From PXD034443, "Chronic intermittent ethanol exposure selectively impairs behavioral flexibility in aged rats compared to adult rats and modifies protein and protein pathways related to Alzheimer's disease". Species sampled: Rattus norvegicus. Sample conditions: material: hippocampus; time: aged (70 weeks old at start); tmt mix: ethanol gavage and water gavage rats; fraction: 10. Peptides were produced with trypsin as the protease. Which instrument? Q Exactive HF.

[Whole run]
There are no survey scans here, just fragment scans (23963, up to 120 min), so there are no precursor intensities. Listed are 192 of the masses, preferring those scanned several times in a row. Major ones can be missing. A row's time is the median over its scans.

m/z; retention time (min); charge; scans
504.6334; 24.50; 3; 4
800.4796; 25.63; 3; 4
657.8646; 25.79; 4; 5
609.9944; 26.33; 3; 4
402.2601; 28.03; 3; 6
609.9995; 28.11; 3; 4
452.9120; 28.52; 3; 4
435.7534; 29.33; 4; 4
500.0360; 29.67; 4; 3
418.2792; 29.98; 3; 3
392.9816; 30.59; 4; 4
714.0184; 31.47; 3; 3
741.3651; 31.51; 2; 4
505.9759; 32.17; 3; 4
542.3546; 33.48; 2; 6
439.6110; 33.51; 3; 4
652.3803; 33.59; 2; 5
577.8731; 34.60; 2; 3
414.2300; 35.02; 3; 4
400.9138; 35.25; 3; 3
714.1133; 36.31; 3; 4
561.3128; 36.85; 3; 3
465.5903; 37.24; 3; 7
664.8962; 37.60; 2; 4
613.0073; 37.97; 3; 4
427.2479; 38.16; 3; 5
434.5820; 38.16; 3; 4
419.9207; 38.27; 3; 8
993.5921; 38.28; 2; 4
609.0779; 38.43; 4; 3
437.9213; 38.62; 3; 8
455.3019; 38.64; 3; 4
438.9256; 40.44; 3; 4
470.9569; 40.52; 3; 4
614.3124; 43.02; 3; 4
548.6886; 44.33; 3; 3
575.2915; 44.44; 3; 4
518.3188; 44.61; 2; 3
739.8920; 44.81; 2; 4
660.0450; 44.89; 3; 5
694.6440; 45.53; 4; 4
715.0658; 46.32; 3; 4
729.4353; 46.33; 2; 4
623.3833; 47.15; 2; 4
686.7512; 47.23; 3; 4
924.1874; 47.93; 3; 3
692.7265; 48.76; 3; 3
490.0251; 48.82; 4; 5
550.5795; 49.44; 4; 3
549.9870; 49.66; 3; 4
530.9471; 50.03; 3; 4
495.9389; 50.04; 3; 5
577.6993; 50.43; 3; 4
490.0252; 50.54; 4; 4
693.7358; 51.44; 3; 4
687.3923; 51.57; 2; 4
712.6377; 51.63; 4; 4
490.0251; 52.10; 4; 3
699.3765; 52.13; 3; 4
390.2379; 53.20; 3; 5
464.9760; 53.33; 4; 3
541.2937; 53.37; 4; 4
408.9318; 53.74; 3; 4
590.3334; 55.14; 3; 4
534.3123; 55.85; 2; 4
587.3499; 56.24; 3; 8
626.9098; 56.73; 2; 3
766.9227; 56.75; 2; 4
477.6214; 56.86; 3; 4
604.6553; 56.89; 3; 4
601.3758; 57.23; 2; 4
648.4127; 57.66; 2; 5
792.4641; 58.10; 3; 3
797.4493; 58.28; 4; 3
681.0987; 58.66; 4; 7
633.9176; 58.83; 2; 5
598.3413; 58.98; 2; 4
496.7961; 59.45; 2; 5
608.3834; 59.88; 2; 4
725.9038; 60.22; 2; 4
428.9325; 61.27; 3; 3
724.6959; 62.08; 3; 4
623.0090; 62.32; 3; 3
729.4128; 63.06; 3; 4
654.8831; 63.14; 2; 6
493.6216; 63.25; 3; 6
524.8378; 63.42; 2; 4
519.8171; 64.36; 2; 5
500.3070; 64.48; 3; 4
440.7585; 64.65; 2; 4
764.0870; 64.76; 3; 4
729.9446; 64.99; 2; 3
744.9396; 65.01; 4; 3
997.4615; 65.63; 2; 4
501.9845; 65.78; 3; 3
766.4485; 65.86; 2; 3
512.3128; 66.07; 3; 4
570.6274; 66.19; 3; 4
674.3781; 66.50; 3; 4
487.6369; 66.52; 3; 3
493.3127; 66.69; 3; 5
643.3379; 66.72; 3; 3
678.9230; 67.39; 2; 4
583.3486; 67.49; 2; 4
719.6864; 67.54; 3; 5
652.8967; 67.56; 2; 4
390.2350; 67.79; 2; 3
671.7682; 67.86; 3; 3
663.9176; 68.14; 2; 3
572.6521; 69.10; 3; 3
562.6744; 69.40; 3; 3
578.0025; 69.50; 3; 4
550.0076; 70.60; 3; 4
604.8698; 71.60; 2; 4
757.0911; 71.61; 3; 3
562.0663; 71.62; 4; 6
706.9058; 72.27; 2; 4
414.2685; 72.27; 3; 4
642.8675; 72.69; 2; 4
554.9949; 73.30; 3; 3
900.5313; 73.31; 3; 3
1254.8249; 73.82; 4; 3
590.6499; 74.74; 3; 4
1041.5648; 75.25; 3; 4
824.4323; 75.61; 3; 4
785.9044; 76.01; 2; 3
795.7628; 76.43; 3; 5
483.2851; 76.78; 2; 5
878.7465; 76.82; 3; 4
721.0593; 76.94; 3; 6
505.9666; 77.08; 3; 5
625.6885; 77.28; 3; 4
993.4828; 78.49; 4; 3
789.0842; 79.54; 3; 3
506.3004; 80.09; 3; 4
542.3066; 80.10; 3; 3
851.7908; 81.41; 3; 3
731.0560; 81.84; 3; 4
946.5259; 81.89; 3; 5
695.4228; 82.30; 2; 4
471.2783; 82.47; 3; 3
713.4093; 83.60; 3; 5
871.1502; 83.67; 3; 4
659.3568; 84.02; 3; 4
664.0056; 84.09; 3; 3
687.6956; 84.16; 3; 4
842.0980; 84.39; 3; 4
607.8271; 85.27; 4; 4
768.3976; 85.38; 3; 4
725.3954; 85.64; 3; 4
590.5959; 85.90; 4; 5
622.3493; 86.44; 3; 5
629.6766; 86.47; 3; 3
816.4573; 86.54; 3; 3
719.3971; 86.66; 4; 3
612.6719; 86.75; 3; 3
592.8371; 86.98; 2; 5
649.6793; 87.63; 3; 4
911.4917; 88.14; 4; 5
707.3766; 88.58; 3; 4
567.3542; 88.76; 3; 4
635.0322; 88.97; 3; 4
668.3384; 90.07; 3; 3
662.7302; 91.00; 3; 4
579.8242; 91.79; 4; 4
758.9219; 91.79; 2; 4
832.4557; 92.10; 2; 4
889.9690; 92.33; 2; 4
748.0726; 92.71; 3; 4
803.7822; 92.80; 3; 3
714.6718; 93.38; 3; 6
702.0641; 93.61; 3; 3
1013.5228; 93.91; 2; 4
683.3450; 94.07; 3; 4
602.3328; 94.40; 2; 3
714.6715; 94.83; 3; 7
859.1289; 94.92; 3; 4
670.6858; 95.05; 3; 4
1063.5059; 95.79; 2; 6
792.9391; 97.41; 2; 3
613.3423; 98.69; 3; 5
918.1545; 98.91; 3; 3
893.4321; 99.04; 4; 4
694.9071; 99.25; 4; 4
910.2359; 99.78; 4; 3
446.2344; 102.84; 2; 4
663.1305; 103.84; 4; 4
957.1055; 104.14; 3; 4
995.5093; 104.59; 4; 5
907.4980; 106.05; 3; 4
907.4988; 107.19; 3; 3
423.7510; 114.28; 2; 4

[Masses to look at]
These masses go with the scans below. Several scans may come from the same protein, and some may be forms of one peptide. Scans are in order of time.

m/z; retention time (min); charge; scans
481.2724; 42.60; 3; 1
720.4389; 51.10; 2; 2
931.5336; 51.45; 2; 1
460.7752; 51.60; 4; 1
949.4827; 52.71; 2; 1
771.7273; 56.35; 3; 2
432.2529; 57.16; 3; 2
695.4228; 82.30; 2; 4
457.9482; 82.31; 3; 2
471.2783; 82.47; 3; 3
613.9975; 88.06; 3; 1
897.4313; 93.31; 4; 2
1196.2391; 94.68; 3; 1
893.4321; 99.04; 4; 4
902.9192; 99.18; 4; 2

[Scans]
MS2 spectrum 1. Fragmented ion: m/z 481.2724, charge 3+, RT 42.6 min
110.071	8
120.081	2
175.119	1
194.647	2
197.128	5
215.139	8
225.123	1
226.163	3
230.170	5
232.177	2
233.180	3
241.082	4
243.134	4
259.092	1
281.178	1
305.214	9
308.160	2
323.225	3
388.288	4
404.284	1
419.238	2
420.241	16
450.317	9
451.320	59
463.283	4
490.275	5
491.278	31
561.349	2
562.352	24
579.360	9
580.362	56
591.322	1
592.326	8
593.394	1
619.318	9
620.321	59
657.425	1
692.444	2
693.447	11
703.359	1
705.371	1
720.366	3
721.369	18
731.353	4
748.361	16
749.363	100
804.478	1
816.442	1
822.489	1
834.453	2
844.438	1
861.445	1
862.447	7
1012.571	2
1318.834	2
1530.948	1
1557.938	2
Top hit: (+304.21)-DAEELEK(+304.21)
Chance of being right: 99%
From: Spectrin alpha chain, non-erythrocytic 1 (Sptan1, P16086)
Annotation:
y1	451.320
y1++	226.163
y2	580.362
y3	693.447
y4	822.489
b1	420.241
b2	491.278
b3	620.321
b4	749.363
b5	862.447
y2-H2O	562.352
y4-H2O	804.478
b4-H2O	731.353
b5-H2O	844.438
a2	463.283
a3	592.326
a4	721.369
a5	834.453
internal EL-CO	215.139
internal EL-H2O	225.123
internal EE-H2O	241.082
internal EL	243.134
internal EE	259.092
whole tag	305.214

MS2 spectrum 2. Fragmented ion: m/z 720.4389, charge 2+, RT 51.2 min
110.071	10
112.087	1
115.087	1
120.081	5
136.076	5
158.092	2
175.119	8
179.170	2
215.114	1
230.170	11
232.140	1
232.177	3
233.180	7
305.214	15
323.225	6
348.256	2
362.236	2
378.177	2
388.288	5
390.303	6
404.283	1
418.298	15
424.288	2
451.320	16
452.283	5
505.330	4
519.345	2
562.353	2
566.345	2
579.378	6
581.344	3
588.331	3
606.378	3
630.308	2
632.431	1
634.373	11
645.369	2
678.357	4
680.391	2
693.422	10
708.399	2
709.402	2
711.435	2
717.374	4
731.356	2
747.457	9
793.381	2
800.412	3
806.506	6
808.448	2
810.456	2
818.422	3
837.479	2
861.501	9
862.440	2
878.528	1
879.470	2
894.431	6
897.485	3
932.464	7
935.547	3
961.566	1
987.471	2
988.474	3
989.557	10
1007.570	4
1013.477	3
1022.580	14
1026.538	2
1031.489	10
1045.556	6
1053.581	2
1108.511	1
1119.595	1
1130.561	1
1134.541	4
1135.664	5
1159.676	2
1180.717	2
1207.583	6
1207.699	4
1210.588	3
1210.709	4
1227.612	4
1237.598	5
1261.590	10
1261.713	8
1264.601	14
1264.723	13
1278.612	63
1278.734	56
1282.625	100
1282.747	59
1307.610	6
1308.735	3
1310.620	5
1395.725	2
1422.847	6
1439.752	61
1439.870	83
Top hit: (+304.21)-LSELNQK(+304.21)
Chance of being right: 90%
From: Spectrin alpha chain, non-erythrocytic 1 (Sptan1, P16086)
Annotation:
y1	451.320
y2	579.378
y3	693.422
y4	806.506
y5	935.547
y6	1022.580
b1	418.298
b2	505.330
b3	634.373
b4	747.457
b5	861.501
b6	989.557
y2-NH3	562.353
a1	390.303
a3	606.378
a6	961.566
precursor-H2O++	711.435
precursor	1439.870
whole tag	305.214

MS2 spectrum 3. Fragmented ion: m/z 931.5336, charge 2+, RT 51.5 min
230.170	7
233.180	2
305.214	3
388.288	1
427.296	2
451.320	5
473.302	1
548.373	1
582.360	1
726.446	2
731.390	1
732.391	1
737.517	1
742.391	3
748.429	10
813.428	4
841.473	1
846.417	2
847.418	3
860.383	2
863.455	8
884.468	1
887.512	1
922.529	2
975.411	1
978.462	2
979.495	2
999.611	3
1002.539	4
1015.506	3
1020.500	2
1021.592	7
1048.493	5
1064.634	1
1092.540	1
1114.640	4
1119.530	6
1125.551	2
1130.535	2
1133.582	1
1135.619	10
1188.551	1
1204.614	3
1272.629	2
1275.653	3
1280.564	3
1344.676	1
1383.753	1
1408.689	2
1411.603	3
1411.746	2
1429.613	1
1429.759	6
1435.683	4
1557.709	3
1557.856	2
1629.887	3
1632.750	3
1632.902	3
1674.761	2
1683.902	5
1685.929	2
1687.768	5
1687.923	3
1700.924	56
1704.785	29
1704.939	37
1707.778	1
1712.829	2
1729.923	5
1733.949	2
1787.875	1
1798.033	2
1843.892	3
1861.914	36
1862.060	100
Top hit: (+304.21)-K(+304.21)FDDFQK(+304.21) with a sodium ion in place of a proton (+21.982 Da); the site is not settled
Chance of being right: 25%
From: Spectrin alpha chain, non-erythrocytic 1 (Sptan1, P16086), if the peptide is right
Annotation:
y1	451.320
y3	726.446
y4	863.455
y6	1125.551
b1	737.517
b3	999.611
b6	1411.746
a6	1383.753
precursor-H2O++	922.529
precursor	1862.060
whole tag	305.214

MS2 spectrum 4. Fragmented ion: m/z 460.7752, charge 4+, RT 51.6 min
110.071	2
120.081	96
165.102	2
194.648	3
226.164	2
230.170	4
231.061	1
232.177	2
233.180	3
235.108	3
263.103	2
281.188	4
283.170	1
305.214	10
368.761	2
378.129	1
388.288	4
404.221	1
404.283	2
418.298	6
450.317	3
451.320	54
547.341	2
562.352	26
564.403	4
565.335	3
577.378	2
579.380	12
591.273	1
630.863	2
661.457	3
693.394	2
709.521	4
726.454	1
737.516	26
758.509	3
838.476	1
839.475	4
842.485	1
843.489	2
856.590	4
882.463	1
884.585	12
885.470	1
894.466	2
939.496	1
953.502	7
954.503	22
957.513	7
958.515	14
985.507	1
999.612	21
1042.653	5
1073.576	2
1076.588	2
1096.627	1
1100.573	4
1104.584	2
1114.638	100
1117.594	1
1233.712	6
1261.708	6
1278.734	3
Top hit: (+304.21)-K(+304.21)FDDFQK(+304.21)
Chance of being right: 99%
From: Spectrin alpha chain, non-erythrocytic 1 (Sptan1, P16086)
Annotation:
y1	451.320
y1++	226.164
y2	579.380
b1	737.516
b2	884.585
b3	999.612
b4	1114.638
b5	1261.708
y2-NH3	562.352
b4-H2O	1096.627
a1	709.521
a2	856.590
a5	1233.712
internal DD	231.061
internal FD-CO	235.108
internal FD	263.103
internal FDD	378.129
imm. F	120.081
whole tag	305.214

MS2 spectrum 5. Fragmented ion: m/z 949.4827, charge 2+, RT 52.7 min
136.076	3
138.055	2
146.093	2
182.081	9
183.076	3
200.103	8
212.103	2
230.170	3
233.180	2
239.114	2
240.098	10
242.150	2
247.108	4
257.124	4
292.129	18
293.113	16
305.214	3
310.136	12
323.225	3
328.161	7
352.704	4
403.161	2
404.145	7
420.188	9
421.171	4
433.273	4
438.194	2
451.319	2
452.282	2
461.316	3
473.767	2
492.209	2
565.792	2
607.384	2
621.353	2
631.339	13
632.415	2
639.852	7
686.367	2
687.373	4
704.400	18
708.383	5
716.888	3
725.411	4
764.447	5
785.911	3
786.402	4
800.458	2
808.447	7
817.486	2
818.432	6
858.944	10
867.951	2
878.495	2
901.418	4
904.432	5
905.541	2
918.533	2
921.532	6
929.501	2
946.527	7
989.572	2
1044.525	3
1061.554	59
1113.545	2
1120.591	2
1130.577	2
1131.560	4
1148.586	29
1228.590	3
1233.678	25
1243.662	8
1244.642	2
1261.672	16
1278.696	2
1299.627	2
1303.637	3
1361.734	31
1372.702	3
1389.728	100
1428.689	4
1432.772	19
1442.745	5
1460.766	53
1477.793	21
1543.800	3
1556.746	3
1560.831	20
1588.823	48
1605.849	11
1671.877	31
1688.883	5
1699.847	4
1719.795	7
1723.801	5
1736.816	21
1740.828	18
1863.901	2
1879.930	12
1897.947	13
Top hit: (+304.21)-RQDLEDSLQAQQY
Chance of being right: 99%
From: Spectrin alpha chain, non-erythrocytic 1 (Sptan1, P16086)
Annotation:
y1	182.081
y2	310.136
y3	438.194
b1	461.316
b3	704.400
b4	817.486
b5	946.527
b6	1061.554
b7	1148.586
b8	1261.672
b8++	631.339
b9	1389.728
b10	1460.766
b11	1588.823
b12++	858.944
y2-H2O	292.129
y2-NH3	293.113
y3-H2O	420.188
y3-NH3	421.171
y4-NH3	492.209
b3-NH3	687.373
b4-NH3	800.458
b5-NH3	929.501
b6-NH3	1044.525
b7-H2O	1130.577
b7-NH3	1131.560
b7-H2O++	565.792
b8-H2O	1243.662
b8-NH3	1244.642
b9-NH3	1372.702
b9-H2O++	686.367
b10-H2O	1442.745
b11-H2O++	785.911
b11-NH3++	786.402
b12-NH3	1699.847
a5	918.533
a7	1120.591
a8	1233.678
a9	1361.734
a10	1432.772
a11	1560.831
precursor	1897.947
internal QA	200.103
internal LQ	242.150
internal QQ	257.124
internal QAQ	328.161
imm. Y	136.076
whole tag	305.214

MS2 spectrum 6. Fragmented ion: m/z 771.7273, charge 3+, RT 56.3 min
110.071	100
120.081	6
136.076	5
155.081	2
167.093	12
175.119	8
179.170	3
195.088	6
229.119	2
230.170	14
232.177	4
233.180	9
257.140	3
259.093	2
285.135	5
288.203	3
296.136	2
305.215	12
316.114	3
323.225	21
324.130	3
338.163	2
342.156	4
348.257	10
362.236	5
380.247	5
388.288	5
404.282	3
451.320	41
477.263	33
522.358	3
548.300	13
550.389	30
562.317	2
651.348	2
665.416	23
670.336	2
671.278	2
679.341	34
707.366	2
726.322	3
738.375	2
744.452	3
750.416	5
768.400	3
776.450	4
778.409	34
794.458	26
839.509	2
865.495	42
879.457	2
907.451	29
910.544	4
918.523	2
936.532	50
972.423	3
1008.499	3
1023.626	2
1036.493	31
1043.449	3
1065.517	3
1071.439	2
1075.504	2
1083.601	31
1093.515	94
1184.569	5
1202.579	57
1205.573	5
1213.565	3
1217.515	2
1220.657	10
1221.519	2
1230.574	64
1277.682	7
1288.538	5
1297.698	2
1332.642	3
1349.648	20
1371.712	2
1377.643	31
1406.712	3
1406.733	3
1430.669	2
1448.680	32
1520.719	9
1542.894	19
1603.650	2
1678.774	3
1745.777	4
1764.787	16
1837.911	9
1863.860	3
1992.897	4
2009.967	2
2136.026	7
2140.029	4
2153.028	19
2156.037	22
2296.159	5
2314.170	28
Top hit: (+304.21)-GN(+0.98)AMVEEGHFAAEDVK(+304.21)
Chance of being right: 99%
From: Spectrin alpha chain, non-erythrocytic 1 (Sptan1, P16086)
Annotation:
y1	451.320
y2	550.389
y3	665.416
y4	794.458
y5	865.495
y6	936.532
y7	1083.601
y8	1220.657
y9	1277.682
y10	1406.733
b1	362.236
b2	477.263
b3	548.300
b4	679.341
b5	778.409
b6	907.451
b7	1036.493
b8	1093.515
b9	1230.574
b10	1377.643
b11	1448.680
y4-H2O	776.450
y6-H2O	918.523
b8-H2O	1075.504
b11-H2O	1430.669
b14-H2O	1745.777
a4	651.348
a5	750.416
a6	879.457
a7	1008.499
a8	1065.517
a9	1202.579
a10	1349.648
internal GH-CO	167.093
internal GH	195.088
internal VE	229.119
internal HF-CO	257.140
internal EE	259.093
internal HF	285.135
internal EEG	316.114
internal EGH	324.130
internal GHF	342.156
imm. H	110.071
imm. F	120.081
whole tag	305.215

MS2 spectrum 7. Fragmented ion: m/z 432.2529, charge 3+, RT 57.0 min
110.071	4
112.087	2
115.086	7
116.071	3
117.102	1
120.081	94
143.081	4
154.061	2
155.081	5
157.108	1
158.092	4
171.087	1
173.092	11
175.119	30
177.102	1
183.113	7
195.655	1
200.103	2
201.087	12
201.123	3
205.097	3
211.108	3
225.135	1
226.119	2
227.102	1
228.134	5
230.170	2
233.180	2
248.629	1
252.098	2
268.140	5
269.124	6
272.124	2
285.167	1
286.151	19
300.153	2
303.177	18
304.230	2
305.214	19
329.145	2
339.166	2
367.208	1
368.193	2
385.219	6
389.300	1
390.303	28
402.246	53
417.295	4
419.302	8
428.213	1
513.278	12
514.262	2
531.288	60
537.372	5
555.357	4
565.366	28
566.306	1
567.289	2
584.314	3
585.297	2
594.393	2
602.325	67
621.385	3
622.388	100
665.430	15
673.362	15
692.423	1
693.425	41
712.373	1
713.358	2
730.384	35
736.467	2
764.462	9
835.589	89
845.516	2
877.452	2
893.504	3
Top hit: (+304.21)-LFGAAEVQR
Chance of being right: 99%
From: Spectrin alpha chain, non-erythrocytic 1 (Sptan1, P16086)
Annotation:
y1	175.119
y2	303.177
y3	402.246
y4	531.288
y5	602.325
y6	673.362
y7	730.384
y8	877.452
b2	565.366
b3	622.388
b4	693.425
b5	764.462
b6	893.504
y1-H2O	157.108
y1-NH3	158.092
y2-H2O	285.167
y2-NH3	286.151
y3-NH3	385.219
y4-H2O	513.278
y4-NH3	514.262
y5-H2O	584.314
y5-NH3	585.297
y7-H2O	712.373
y7-NH3	713.358
a1	390.303
a2	537.372
a3	594.393
a4	665.430
a5	736.467
internal AA-CO	115.086
internal AA	143.081
internal AE-CO	173.092
internal FG-CO	177.102
internal GAA	200.103
internal AE	201.087
internal FG	205.097
internal VQ	228.134
internal AAE	272.124
internal AEV	300.153
internal GAAE	329.145
internal AEVQ	428.213
imm. R-NH3	112.087
imm. F	120.081
whole tag	305.214

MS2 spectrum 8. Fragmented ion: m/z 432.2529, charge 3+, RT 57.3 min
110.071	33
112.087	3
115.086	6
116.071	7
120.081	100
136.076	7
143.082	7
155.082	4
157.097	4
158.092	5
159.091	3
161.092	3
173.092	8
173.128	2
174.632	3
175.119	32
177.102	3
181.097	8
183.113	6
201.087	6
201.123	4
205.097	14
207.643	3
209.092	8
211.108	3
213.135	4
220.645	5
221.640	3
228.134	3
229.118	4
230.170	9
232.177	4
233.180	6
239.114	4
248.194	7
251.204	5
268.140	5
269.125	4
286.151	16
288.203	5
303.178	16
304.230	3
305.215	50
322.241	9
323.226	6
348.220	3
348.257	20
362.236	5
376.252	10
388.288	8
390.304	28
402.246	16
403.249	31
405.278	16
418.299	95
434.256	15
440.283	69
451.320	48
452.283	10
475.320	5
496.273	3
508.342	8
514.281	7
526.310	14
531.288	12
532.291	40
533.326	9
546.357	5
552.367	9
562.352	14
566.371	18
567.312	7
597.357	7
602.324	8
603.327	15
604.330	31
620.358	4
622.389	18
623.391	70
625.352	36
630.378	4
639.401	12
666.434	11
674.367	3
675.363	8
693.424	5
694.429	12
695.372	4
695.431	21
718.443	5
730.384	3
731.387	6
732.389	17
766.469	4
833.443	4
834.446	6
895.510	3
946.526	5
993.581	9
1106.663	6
The same precursor as scan 7 and at about the same time. Recurring here: that scan's b3, b4, y1, y2, y3, y4, y5 and y7.
Top hit: (+304.21)-LFGAAEVQR
Chance of being right: 99%
From: Spectrin alpha chain, non-erythrocytic 1 (Sptan1, P16086)
Annotation:
y1	175.119
y2	303.178
y3	402.246
y4	531.288
y5	602.324
y7	730.384
b1	418.299
b3	622.389
b4	693.424
y1-NH3	158.092
y2-NH3	286.151
a1	390.304
imm. R-NH3	112.087
imm. F	120.081
whole tag	305.215

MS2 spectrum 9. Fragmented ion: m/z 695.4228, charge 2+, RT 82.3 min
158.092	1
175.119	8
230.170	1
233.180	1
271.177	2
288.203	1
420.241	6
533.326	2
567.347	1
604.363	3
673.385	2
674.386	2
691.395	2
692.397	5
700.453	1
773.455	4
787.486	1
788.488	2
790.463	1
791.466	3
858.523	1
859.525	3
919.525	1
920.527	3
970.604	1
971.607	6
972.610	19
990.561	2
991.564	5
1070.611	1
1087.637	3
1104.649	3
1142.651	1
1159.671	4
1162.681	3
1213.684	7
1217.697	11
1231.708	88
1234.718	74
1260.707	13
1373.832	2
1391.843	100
Top hit: (+304.21)-DLASVQALLR
Chance of being right: 90%
From: Spectrin alpha chain, non-erythrocytic 1 (Sptan1, P16086)
Annotation:
y1	175.119
y2	288.203
y9	970.604
b1	420.241
b2	533.326
b3	604.363
b4	691.395
b5	790.463
y1-NH3	158.092
y2-NH3	271.177
b4-H2O	673.385

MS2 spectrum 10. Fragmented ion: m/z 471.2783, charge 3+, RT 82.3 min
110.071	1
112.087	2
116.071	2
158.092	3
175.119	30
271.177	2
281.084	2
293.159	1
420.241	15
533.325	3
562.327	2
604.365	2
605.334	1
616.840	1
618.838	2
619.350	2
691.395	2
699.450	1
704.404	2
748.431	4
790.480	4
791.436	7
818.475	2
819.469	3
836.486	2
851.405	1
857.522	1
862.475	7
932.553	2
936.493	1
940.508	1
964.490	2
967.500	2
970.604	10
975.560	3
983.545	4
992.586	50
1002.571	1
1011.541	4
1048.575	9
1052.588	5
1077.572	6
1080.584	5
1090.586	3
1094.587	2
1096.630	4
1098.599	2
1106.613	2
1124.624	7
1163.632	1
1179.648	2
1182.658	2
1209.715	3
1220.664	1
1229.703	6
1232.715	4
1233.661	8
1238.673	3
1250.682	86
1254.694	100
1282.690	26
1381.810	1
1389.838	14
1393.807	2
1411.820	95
Top hit: no peptide assigned

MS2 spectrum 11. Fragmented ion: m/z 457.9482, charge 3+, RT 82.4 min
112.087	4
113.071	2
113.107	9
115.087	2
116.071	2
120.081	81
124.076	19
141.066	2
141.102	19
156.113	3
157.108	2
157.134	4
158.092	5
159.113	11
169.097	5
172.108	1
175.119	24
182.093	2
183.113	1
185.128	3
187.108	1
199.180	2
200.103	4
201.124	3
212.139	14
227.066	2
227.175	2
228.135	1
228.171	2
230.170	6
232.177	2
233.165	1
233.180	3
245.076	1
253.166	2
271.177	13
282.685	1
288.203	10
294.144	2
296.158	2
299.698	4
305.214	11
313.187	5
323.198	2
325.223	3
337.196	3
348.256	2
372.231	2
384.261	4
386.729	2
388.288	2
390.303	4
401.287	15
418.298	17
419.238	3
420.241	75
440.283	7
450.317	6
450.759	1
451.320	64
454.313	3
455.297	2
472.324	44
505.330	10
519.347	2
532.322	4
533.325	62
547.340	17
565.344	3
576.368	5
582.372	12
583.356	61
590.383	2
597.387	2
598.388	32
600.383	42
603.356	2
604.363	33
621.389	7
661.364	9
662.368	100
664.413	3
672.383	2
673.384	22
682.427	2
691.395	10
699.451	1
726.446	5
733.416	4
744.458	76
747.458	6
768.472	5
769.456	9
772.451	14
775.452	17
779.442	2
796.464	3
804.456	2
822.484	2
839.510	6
Against scan 9, the neutral mass is about 18.01 Da lighter. The peaks in common include that scan's b1, b2, b3, y1 and y2. Moved by the same mass: that scan's b4 to 673.384, b5 to 772.451.
Top hit: (+304.21)-DLAS(-18.01)VQALLR
Chance of being right: 90%
From: Spectrin alpha chain, non-erythrocytic 1 (Sptan1, P16086)
Annotation:
y1	175.119
y2	288.203
y3	401.287
y4	472.324
y5	600.383
y6	699.451
y7	768.472
y8	839.510
b1	420.241
b2	533.325
b3	604.363
b4	673.384
b5	772.451
y1-H2O	157.108
y1-NH3	158.092
y2-NH3	271.177
y3-NH3	384.261
y4-H2O	454.313
y4-NH3	455.297
y5-NH3	583.356
y6-NH3	682.427
y8-NH3	822.484
a2	505.330
a3	576.368
a5	744.458
internal QAL	313.187
imm. R-NH3	112.087
whole tag	305.214

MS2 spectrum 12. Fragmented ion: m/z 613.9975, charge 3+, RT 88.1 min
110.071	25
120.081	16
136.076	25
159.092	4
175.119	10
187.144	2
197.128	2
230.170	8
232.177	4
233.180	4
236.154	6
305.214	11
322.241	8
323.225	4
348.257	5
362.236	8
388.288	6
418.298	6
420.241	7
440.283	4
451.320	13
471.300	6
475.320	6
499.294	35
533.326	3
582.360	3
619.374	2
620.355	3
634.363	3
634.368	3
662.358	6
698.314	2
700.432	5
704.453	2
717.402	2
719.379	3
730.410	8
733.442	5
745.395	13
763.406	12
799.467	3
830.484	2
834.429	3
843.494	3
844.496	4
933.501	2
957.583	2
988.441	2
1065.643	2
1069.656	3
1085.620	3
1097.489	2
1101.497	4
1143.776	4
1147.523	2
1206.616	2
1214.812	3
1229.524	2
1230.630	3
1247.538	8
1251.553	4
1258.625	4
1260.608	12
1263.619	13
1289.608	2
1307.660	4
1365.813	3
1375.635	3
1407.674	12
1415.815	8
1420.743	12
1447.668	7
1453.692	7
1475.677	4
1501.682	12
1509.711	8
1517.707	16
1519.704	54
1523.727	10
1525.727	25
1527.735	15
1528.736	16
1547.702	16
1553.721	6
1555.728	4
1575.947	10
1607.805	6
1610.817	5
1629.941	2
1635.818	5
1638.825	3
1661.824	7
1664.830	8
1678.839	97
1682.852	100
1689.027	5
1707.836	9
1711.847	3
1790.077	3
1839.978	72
Top hit: (+304.21)-DLTSWVTEMK(+304.21) with a sodium ion in place of a proton (+21.982 Da); the site is not settled
Chance of being right: 40%
From: Spectrin alpha chain, non-erythrocytic 1 (Sptan1, P16086), if the peptide is right
Annotation:
y1	451.320
y2	582.360
y4	834.429
y5	933.501
y7	1206.616
y8	1307.660
y9	1420.743
b1	420.241
b2	533.326
b3	634.368
b8	1258.625
a8	1230.630
precursor	1839.978
imm. W	159.092
whole tag	305.214

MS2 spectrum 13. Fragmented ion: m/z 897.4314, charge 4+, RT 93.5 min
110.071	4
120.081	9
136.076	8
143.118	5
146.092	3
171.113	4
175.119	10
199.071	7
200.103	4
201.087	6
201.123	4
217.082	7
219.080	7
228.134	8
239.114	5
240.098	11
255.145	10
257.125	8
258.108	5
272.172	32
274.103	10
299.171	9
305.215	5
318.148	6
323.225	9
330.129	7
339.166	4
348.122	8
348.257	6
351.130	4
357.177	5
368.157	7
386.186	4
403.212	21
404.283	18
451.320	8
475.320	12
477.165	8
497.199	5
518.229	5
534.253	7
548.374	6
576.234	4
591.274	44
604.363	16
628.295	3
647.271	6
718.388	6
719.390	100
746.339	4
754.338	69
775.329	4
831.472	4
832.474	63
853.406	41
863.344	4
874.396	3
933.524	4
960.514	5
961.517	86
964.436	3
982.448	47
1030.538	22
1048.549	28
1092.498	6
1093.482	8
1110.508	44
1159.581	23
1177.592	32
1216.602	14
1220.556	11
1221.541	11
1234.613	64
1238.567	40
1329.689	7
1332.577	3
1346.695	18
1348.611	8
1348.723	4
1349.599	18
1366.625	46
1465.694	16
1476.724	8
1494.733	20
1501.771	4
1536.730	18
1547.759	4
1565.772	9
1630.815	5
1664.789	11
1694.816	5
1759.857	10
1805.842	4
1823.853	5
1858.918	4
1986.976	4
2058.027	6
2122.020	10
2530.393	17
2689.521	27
Top hit: (+304.21)-VAEDLESEGLM(+15.99)AEEVQAVQQQEVYGMMPR
Chance of being right: 99%
From: Spectrin alpha chain, non-erythrocytic 1 (Sptan1, P16086)
Annotation:
y1	175.119
y2	272.172
y3	403.212
y4	534.253
y5	591.274
y6	754.338
y7	853.406
y8	982.448
y9	1110.508
y10	1238.567
y11	1366.625
y12	1465.694
y13	1536.730
y14	1664.789
b1	404.283
b2	475.320
b3	604.363
b4	719.390
b5	832.474
b6	961.517
b7	1048.549
b8	1177.592
b9	1234.613
b11	1494.733
b12	1565.772
b13	1694.816
b14	1823.853
b17	2122.020
y2-NH3	255.145
y3-NH3	386.186
y8-H2O	964.436
y9-H2O	1092.498
y9-NH3	1093.482
y10-H2O	1220.556
y10-NH3	1221.541
y11-H2O	1348.611
y11-NH3	1349.599
b7-H2O	1030.538
b8-H2O	1159.581
b9-H2O	1216.602
b10-H2O	1329.689
b11-H2O	1476.724
b12-CH4SO	1501.771
b12-H2O	1547.759
b13-CH4SO	1630.815
b14-CH4SO	1759.857
b14-H2O	1805.842
b15-CH4SO	1858.918
b16-CH4SO	1986.976
b17-CH4SO	2058.027
a6	933.524
internal GL-CO	143.118
internal GL	171.113
internal ES-H2O	199.071
internal QA	200.103
internal AE	201.087
internal ES	217.082
internal M(+15.99)A	219.080
internal VQ	228.134
internal QE-H2O	240.098
internal QQ	257.125
internal QE	258.108
internal SEG	274.103
internal VQA	299.171
internal GLM(+15.99)	318.148
internal AEE	330.129
internal EVQ-H2O	339.166
internal M(+15.99)AE	348.122
internal EVQ	357.177
internal M(+15.99)AEE	477.165
imm. Y	136.076
whole tag	305.215

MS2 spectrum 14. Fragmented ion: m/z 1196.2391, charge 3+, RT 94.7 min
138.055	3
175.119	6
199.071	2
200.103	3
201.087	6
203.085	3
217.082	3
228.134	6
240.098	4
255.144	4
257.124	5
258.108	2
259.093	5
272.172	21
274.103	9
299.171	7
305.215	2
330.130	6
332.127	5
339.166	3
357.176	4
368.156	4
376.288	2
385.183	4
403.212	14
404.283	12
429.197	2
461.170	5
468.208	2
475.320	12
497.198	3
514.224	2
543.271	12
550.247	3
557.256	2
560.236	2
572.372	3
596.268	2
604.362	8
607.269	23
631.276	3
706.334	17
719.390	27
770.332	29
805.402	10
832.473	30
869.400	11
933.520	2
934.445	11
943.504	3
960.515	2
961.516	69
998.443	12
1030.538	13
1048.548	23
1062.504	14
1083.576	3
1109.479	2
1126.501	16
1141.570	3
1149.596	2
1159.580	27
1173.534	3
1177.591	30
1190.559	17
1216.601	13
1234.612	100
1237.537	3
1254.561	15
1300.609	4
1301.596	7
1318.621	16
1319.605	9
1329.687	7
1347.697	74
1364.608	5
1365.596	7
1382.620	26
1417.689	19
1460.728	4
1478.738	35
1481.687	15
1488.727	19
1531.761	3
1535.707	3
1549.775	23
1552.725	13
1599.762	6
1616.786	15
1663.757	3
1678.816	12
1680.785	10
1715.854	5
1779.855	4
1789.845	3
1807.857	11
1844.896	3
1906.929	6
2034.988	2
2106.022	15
Same neutral mass as scan 13, in a different charge state. A modification may sit on another residue here, which would move the fragments between the two sites. Shared peaks include that scan's b5, b6, b7, b8, b9, y1, y2 and y3.
Top hit: (+304.21)-VAEDLESEGLMAEEVQAVQQQEVYGM(+15.99)MPR
Chance of being right: 90%
Competing matches: (+304.21)-VAEDLESEGLMAEEVQAVQQQEVYGMM(+15.99)PR - 5%
From: Spectrin alpha chain, non-erythrocytic 1 (Sptan1, P16086)
Annotation under the best match:
y1	175.119
y2	272.172
y3	403.212
y4	550.247
y5	607.269
y6	770.332
y7	869.400
y8	998.443
y9	1126.501
y10	1254.561
y11	1382.620
y12	1481.687
y13	1552.725
y14	1680.785
y15	1779.855
b1	404.283
b2	475.320
b3	604.362
b4	719.390
b5	832.473
b6	961.516
b7	1048.548
b8	1177.591
b9	1234.612
b10	1347.697
b11	1478.738
b12	1549.775
b13	1678.816
b14	1807.857
b15	1906.929
b16	2034.988
b17	2106.022
y2-NH3	255.144
y5-CH4SO	543.271
y6-CH4SO	706.334
y7-CH4SO	805.402
y8-CH4SO	934.445
y9-CH4SO	1062.504
y9-NH3	1109.479
y10-NH3	1237.537
y11-CH4SO	1318.621
y11-H2O	1364.608
y11-NH3	1365.596
y12-CH4SO	1417.689
y13-CH4SO	1488.727
y13-NH3	1535.707
y14-CH4SO	1616.786
y14-NH3	1663.757
y15-CH4SO	1715.854
y16-CH4SO	1844.896
b6-H2O	943.504
b7-H2O	1030.538
b8-H2O	1159.580
b9-H2O	1216.601
b10-H2O	1329.687
b11-H2O	1460.728
b12-H2O	1531.761
b14-H2O	1789.845
a1	376.288
a6	933.520
a8	1149.596
precursor-NH3+++	1190.559
internal ES-H2O	199.071
internal QA	200.103
internal AE	201.087
internal MA	203.085
internal ES	217.082
internal VQ	228.134
internal QE-H2O	240.098
internal QQ	257.124
internal QE	258.108
internal EE	259.093
internal SEG	274.103
internal VQA	299.171
internal AEE	330.130
internal MAE	332.127
internal EVQ-H2O	339.166
internal EVQ	357.176
internal QQQ	385.183
internal AEDL	429.197
internal MAEE	461.170
internal QQQE	514.224
whole tag	305.215

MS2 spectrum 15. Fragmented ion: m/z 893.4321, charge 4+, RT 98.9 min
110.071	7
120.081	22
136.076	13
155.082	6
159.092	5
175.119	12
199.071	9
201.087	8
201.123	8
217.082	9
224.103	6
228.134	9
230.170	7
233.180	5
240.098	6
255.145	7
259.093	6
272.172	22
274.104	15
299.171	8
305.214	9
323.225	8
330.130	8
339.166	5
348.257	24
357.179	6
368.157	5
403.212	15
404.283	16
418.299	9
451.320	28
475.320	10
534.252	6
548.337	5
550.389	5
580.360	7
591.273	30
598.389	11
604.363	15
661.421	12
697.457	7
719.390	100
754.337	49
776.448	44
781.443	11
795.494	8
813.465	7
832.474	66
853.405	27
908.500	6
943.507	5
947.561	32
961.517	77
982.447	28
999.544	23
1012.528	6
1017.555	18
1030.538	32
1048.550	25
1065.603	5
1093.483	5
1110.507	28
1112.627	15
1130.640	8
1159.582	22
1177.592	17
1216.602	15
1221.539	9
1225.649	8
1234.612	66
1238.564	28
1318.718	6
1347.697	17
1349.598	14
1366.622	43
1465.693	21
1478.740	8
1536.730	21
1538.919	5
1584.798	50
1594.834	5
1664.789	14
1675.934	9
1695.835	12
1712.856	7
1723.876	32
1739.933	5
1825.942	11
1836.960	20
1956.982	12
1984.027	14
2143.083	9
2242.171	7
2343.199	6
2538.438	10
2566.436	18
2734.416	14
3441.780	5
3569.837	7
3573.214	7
Against scan 14, this peptide measures about 16.00 Da lighter. Shared peaks include scan 14's b7, b8, b9, b10, b11, y1, y2 and y3. Moved by the same mass: that scan's y4 to 534.252, y5 to 591.273, y6 to 754.337, y7 to 853.405, y8 to 982.447.
Top hit: (+304.21)-VAEDLESEGLMAEEVQAVQQQEVYGMMPR
Chance of being right: 99%
From: Spectrin alpha chain, non-erythrocytic 1 (Sptan1, P16086)
Annotation:
y1	175.119
y2	272.172
y3	403.212
y4	534.252
y5	591.273
y6	754.337
y7	853.405
y8	982.447
y9	1110.507
y10	1238.564
y11	1366.622
y12	1465.693
y13	1536.730
y14	1664.789
b1	404.283
b2	475.320
b3	604.363
b4	719.390
b5	832.474
b6	961.517
b7	1048.550
b8	1177.592
b9	1234.612
b10	1347.697
b11	1478.740
y2-NH3	255.145
y9-NH3	1093.483
y10-NH3	1221.539
y11-NH3	1349.598
b6-H2O	943.507
b7-H2O	1030.538
b8-H2O	1159.582
b9-H2O	1216.602
internal ES-H2O	199.071
internal AE	201.087
internal ES	217.082
internal VQ	228.134
internal EE	259.093
internal SEG	274.104
internal VQA	299.171
internal AEE	330.130
internal EVQ-H2O	339.166
internal EVQ	357.179
imm. Y	136.076
whole tag	305.214

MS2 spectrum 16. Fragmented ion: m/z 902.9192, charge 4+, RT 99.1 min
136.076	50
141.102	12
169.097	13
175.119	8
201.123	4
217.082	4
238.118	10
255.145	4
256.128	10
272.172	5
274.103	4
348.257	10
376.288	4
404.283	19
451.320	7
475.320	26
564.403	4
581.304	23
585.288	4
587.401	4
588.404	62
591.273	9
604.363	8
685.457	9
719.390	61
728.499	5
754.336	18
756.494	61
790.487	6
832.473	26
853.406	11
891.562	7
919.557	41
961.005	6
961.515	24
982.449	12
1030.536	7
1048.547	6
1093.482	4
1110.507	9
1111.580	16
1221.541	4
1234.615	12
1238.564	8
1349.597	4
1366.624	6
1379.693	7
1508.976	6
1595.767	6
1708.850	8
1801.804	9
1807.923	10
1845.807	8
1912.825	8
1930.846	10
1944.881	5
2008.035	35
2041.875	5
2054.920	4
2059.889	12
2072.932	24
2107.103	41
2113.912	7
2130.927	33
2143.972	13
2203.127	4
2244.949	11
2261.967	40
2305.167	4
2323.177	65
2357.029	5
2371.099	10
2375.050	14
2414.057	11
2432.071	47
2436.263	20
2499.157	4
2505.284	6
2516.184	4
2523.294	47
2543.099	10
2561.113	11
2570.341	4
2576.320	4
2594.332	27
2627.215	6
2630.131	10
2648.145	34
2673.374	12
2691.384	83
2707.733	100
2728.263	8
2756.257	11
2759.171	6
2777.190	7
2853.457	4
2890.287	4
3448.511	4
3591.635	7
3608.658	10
Compared with scan 15, the neutral mass is about 37.95 Da heavier. Shared peaks include scan 15's y2, y5, y6, y7, y8, y9, y10 and y11.
Top hit: (+304.21)-VAEDLESEGLMAEEVQAVQQQEVYGMMPR with a calcium ion in place of two protons (+37.947 Da); the site is not settled
Chance of being right: 90%
From: Spectrin alpha chain, non-erythrocytic 1 (Sptan1, P16086)
Annotation:
y1	175.119
y2	272.172
y5	591.273
y6	754.336
y7	853.406
y8	982.449
y9	1110.507
y10	1238.564
y11	1366.624
y16	1930.846
y17	2059.889
y18	2130.927
y19	2261.967
y20	2375.050
y21	2432.071
y22	2561.113
y23	2648.145
y24	2777.190
y25	2890.287
b1	404.283
b2	475.320
b3	604.363
b4	719.390
b5	832.473
b6	961.515
b7	1048.547
b9	1234.615
b14	1845.807
b15	1944.881
b16	2072.932
b17	2143.972
b19	2371.099
b20	2499.157
b21	2627.215
b22	2756.257
y2-NH3	255.145
y9-NH3	1093.482
y10-NH3	1221.541
y11-NH3	1349.597
y16-H2O	1912.825
y17-H2O	2041.875
y18-NH3	2113.912
y19-NH3	2244.949
y20-H2O	2357.029
y21-H2O	2414.057
y22-H2O	2543.099
y23-H2O	2630.131
y24-H2O	2759.171
b7-H2O	1030.536
b16-H2O	2054.920
a1	376.288
a22	2728.263
precursor	3608.658
internal ES	217.082
internal SEG	274.103
imm. Y	136.076

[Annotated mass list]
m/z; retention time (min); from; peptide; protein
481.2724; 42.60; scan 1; (+304.21)-DAEELEK(+304.21); Sptan1
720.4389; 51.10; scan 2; (+304.21)-LSELNQK(+304.21); Sptan1
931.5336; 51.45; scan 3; (+304.21)-K(+304.21)FDDFQK(+304.21) + a sodium ion in place of a proton (+21.982 Da) (site open) (only a guess); Sptan1, if the peptide is right
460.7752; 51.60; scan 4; (+304.21)-K(+304.21)FDDFQK(+304.21); Sptan1
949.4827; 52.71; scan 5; (+304.21)-RQDLEDSLQAQQY; Sptan1
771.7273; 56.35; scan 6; (+304.21)-GN(+0.98)AMVEEGHFAAEDVK(+304.21); Sptan1
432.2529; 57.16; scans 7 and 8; (+304.21)-LFGAAEVQR; Sptan1
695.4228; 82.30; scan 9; (+304.21)-DLASVQALLR; Sptan1
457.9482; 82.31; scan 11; (+304.21)-DLAS(-18.01)VQALLR; Sptan1
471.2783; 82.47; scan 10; unknown; -
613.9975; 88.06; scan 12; (+304.21)-DLTSWVTEMK(+304.21) with a sodium ion in place of a proton (+21.982 Da) (unlocalised) (only a guess); Sptan1, if the peptide is right
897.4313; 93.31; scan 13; (+304.21)-VAEDLESEGLM(+15.99)AEEVQAVQQQEVYGMMPR; Sptan1
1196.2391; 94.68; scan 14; (+304.21)-VAEDLESEGLMAEEVQAVQQQEVYGM(+15.99)MPR (site uncertain); Sptan1
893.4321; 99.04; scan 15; (+304.21)-VAEDLESEGLMAEEVQAVQQQEVYGMMPR; Sptan1
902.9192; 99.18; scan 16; (+304.21)-VAEDLESEGLMAEEVQAVQQQEVYGMMPR + a calcium ion in place of two protons (+37.947 Da) (site open); Sptan1

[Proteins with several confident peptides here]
- Scans 1, 2, 4, 5, 6, 7, 8, 9, 11, 13, 14, 15 and 16: 8 peptides of Spectrin alpha chain, non-erythrocytic 1 (Sptan1, P16086). These scans cover residues 52-58, 251-259, 286-295, 847-862, 865-871, 883-895, 1132-1138 and 1153-1181 of its 2472 residues. Scans 3 and 12 may belong here too.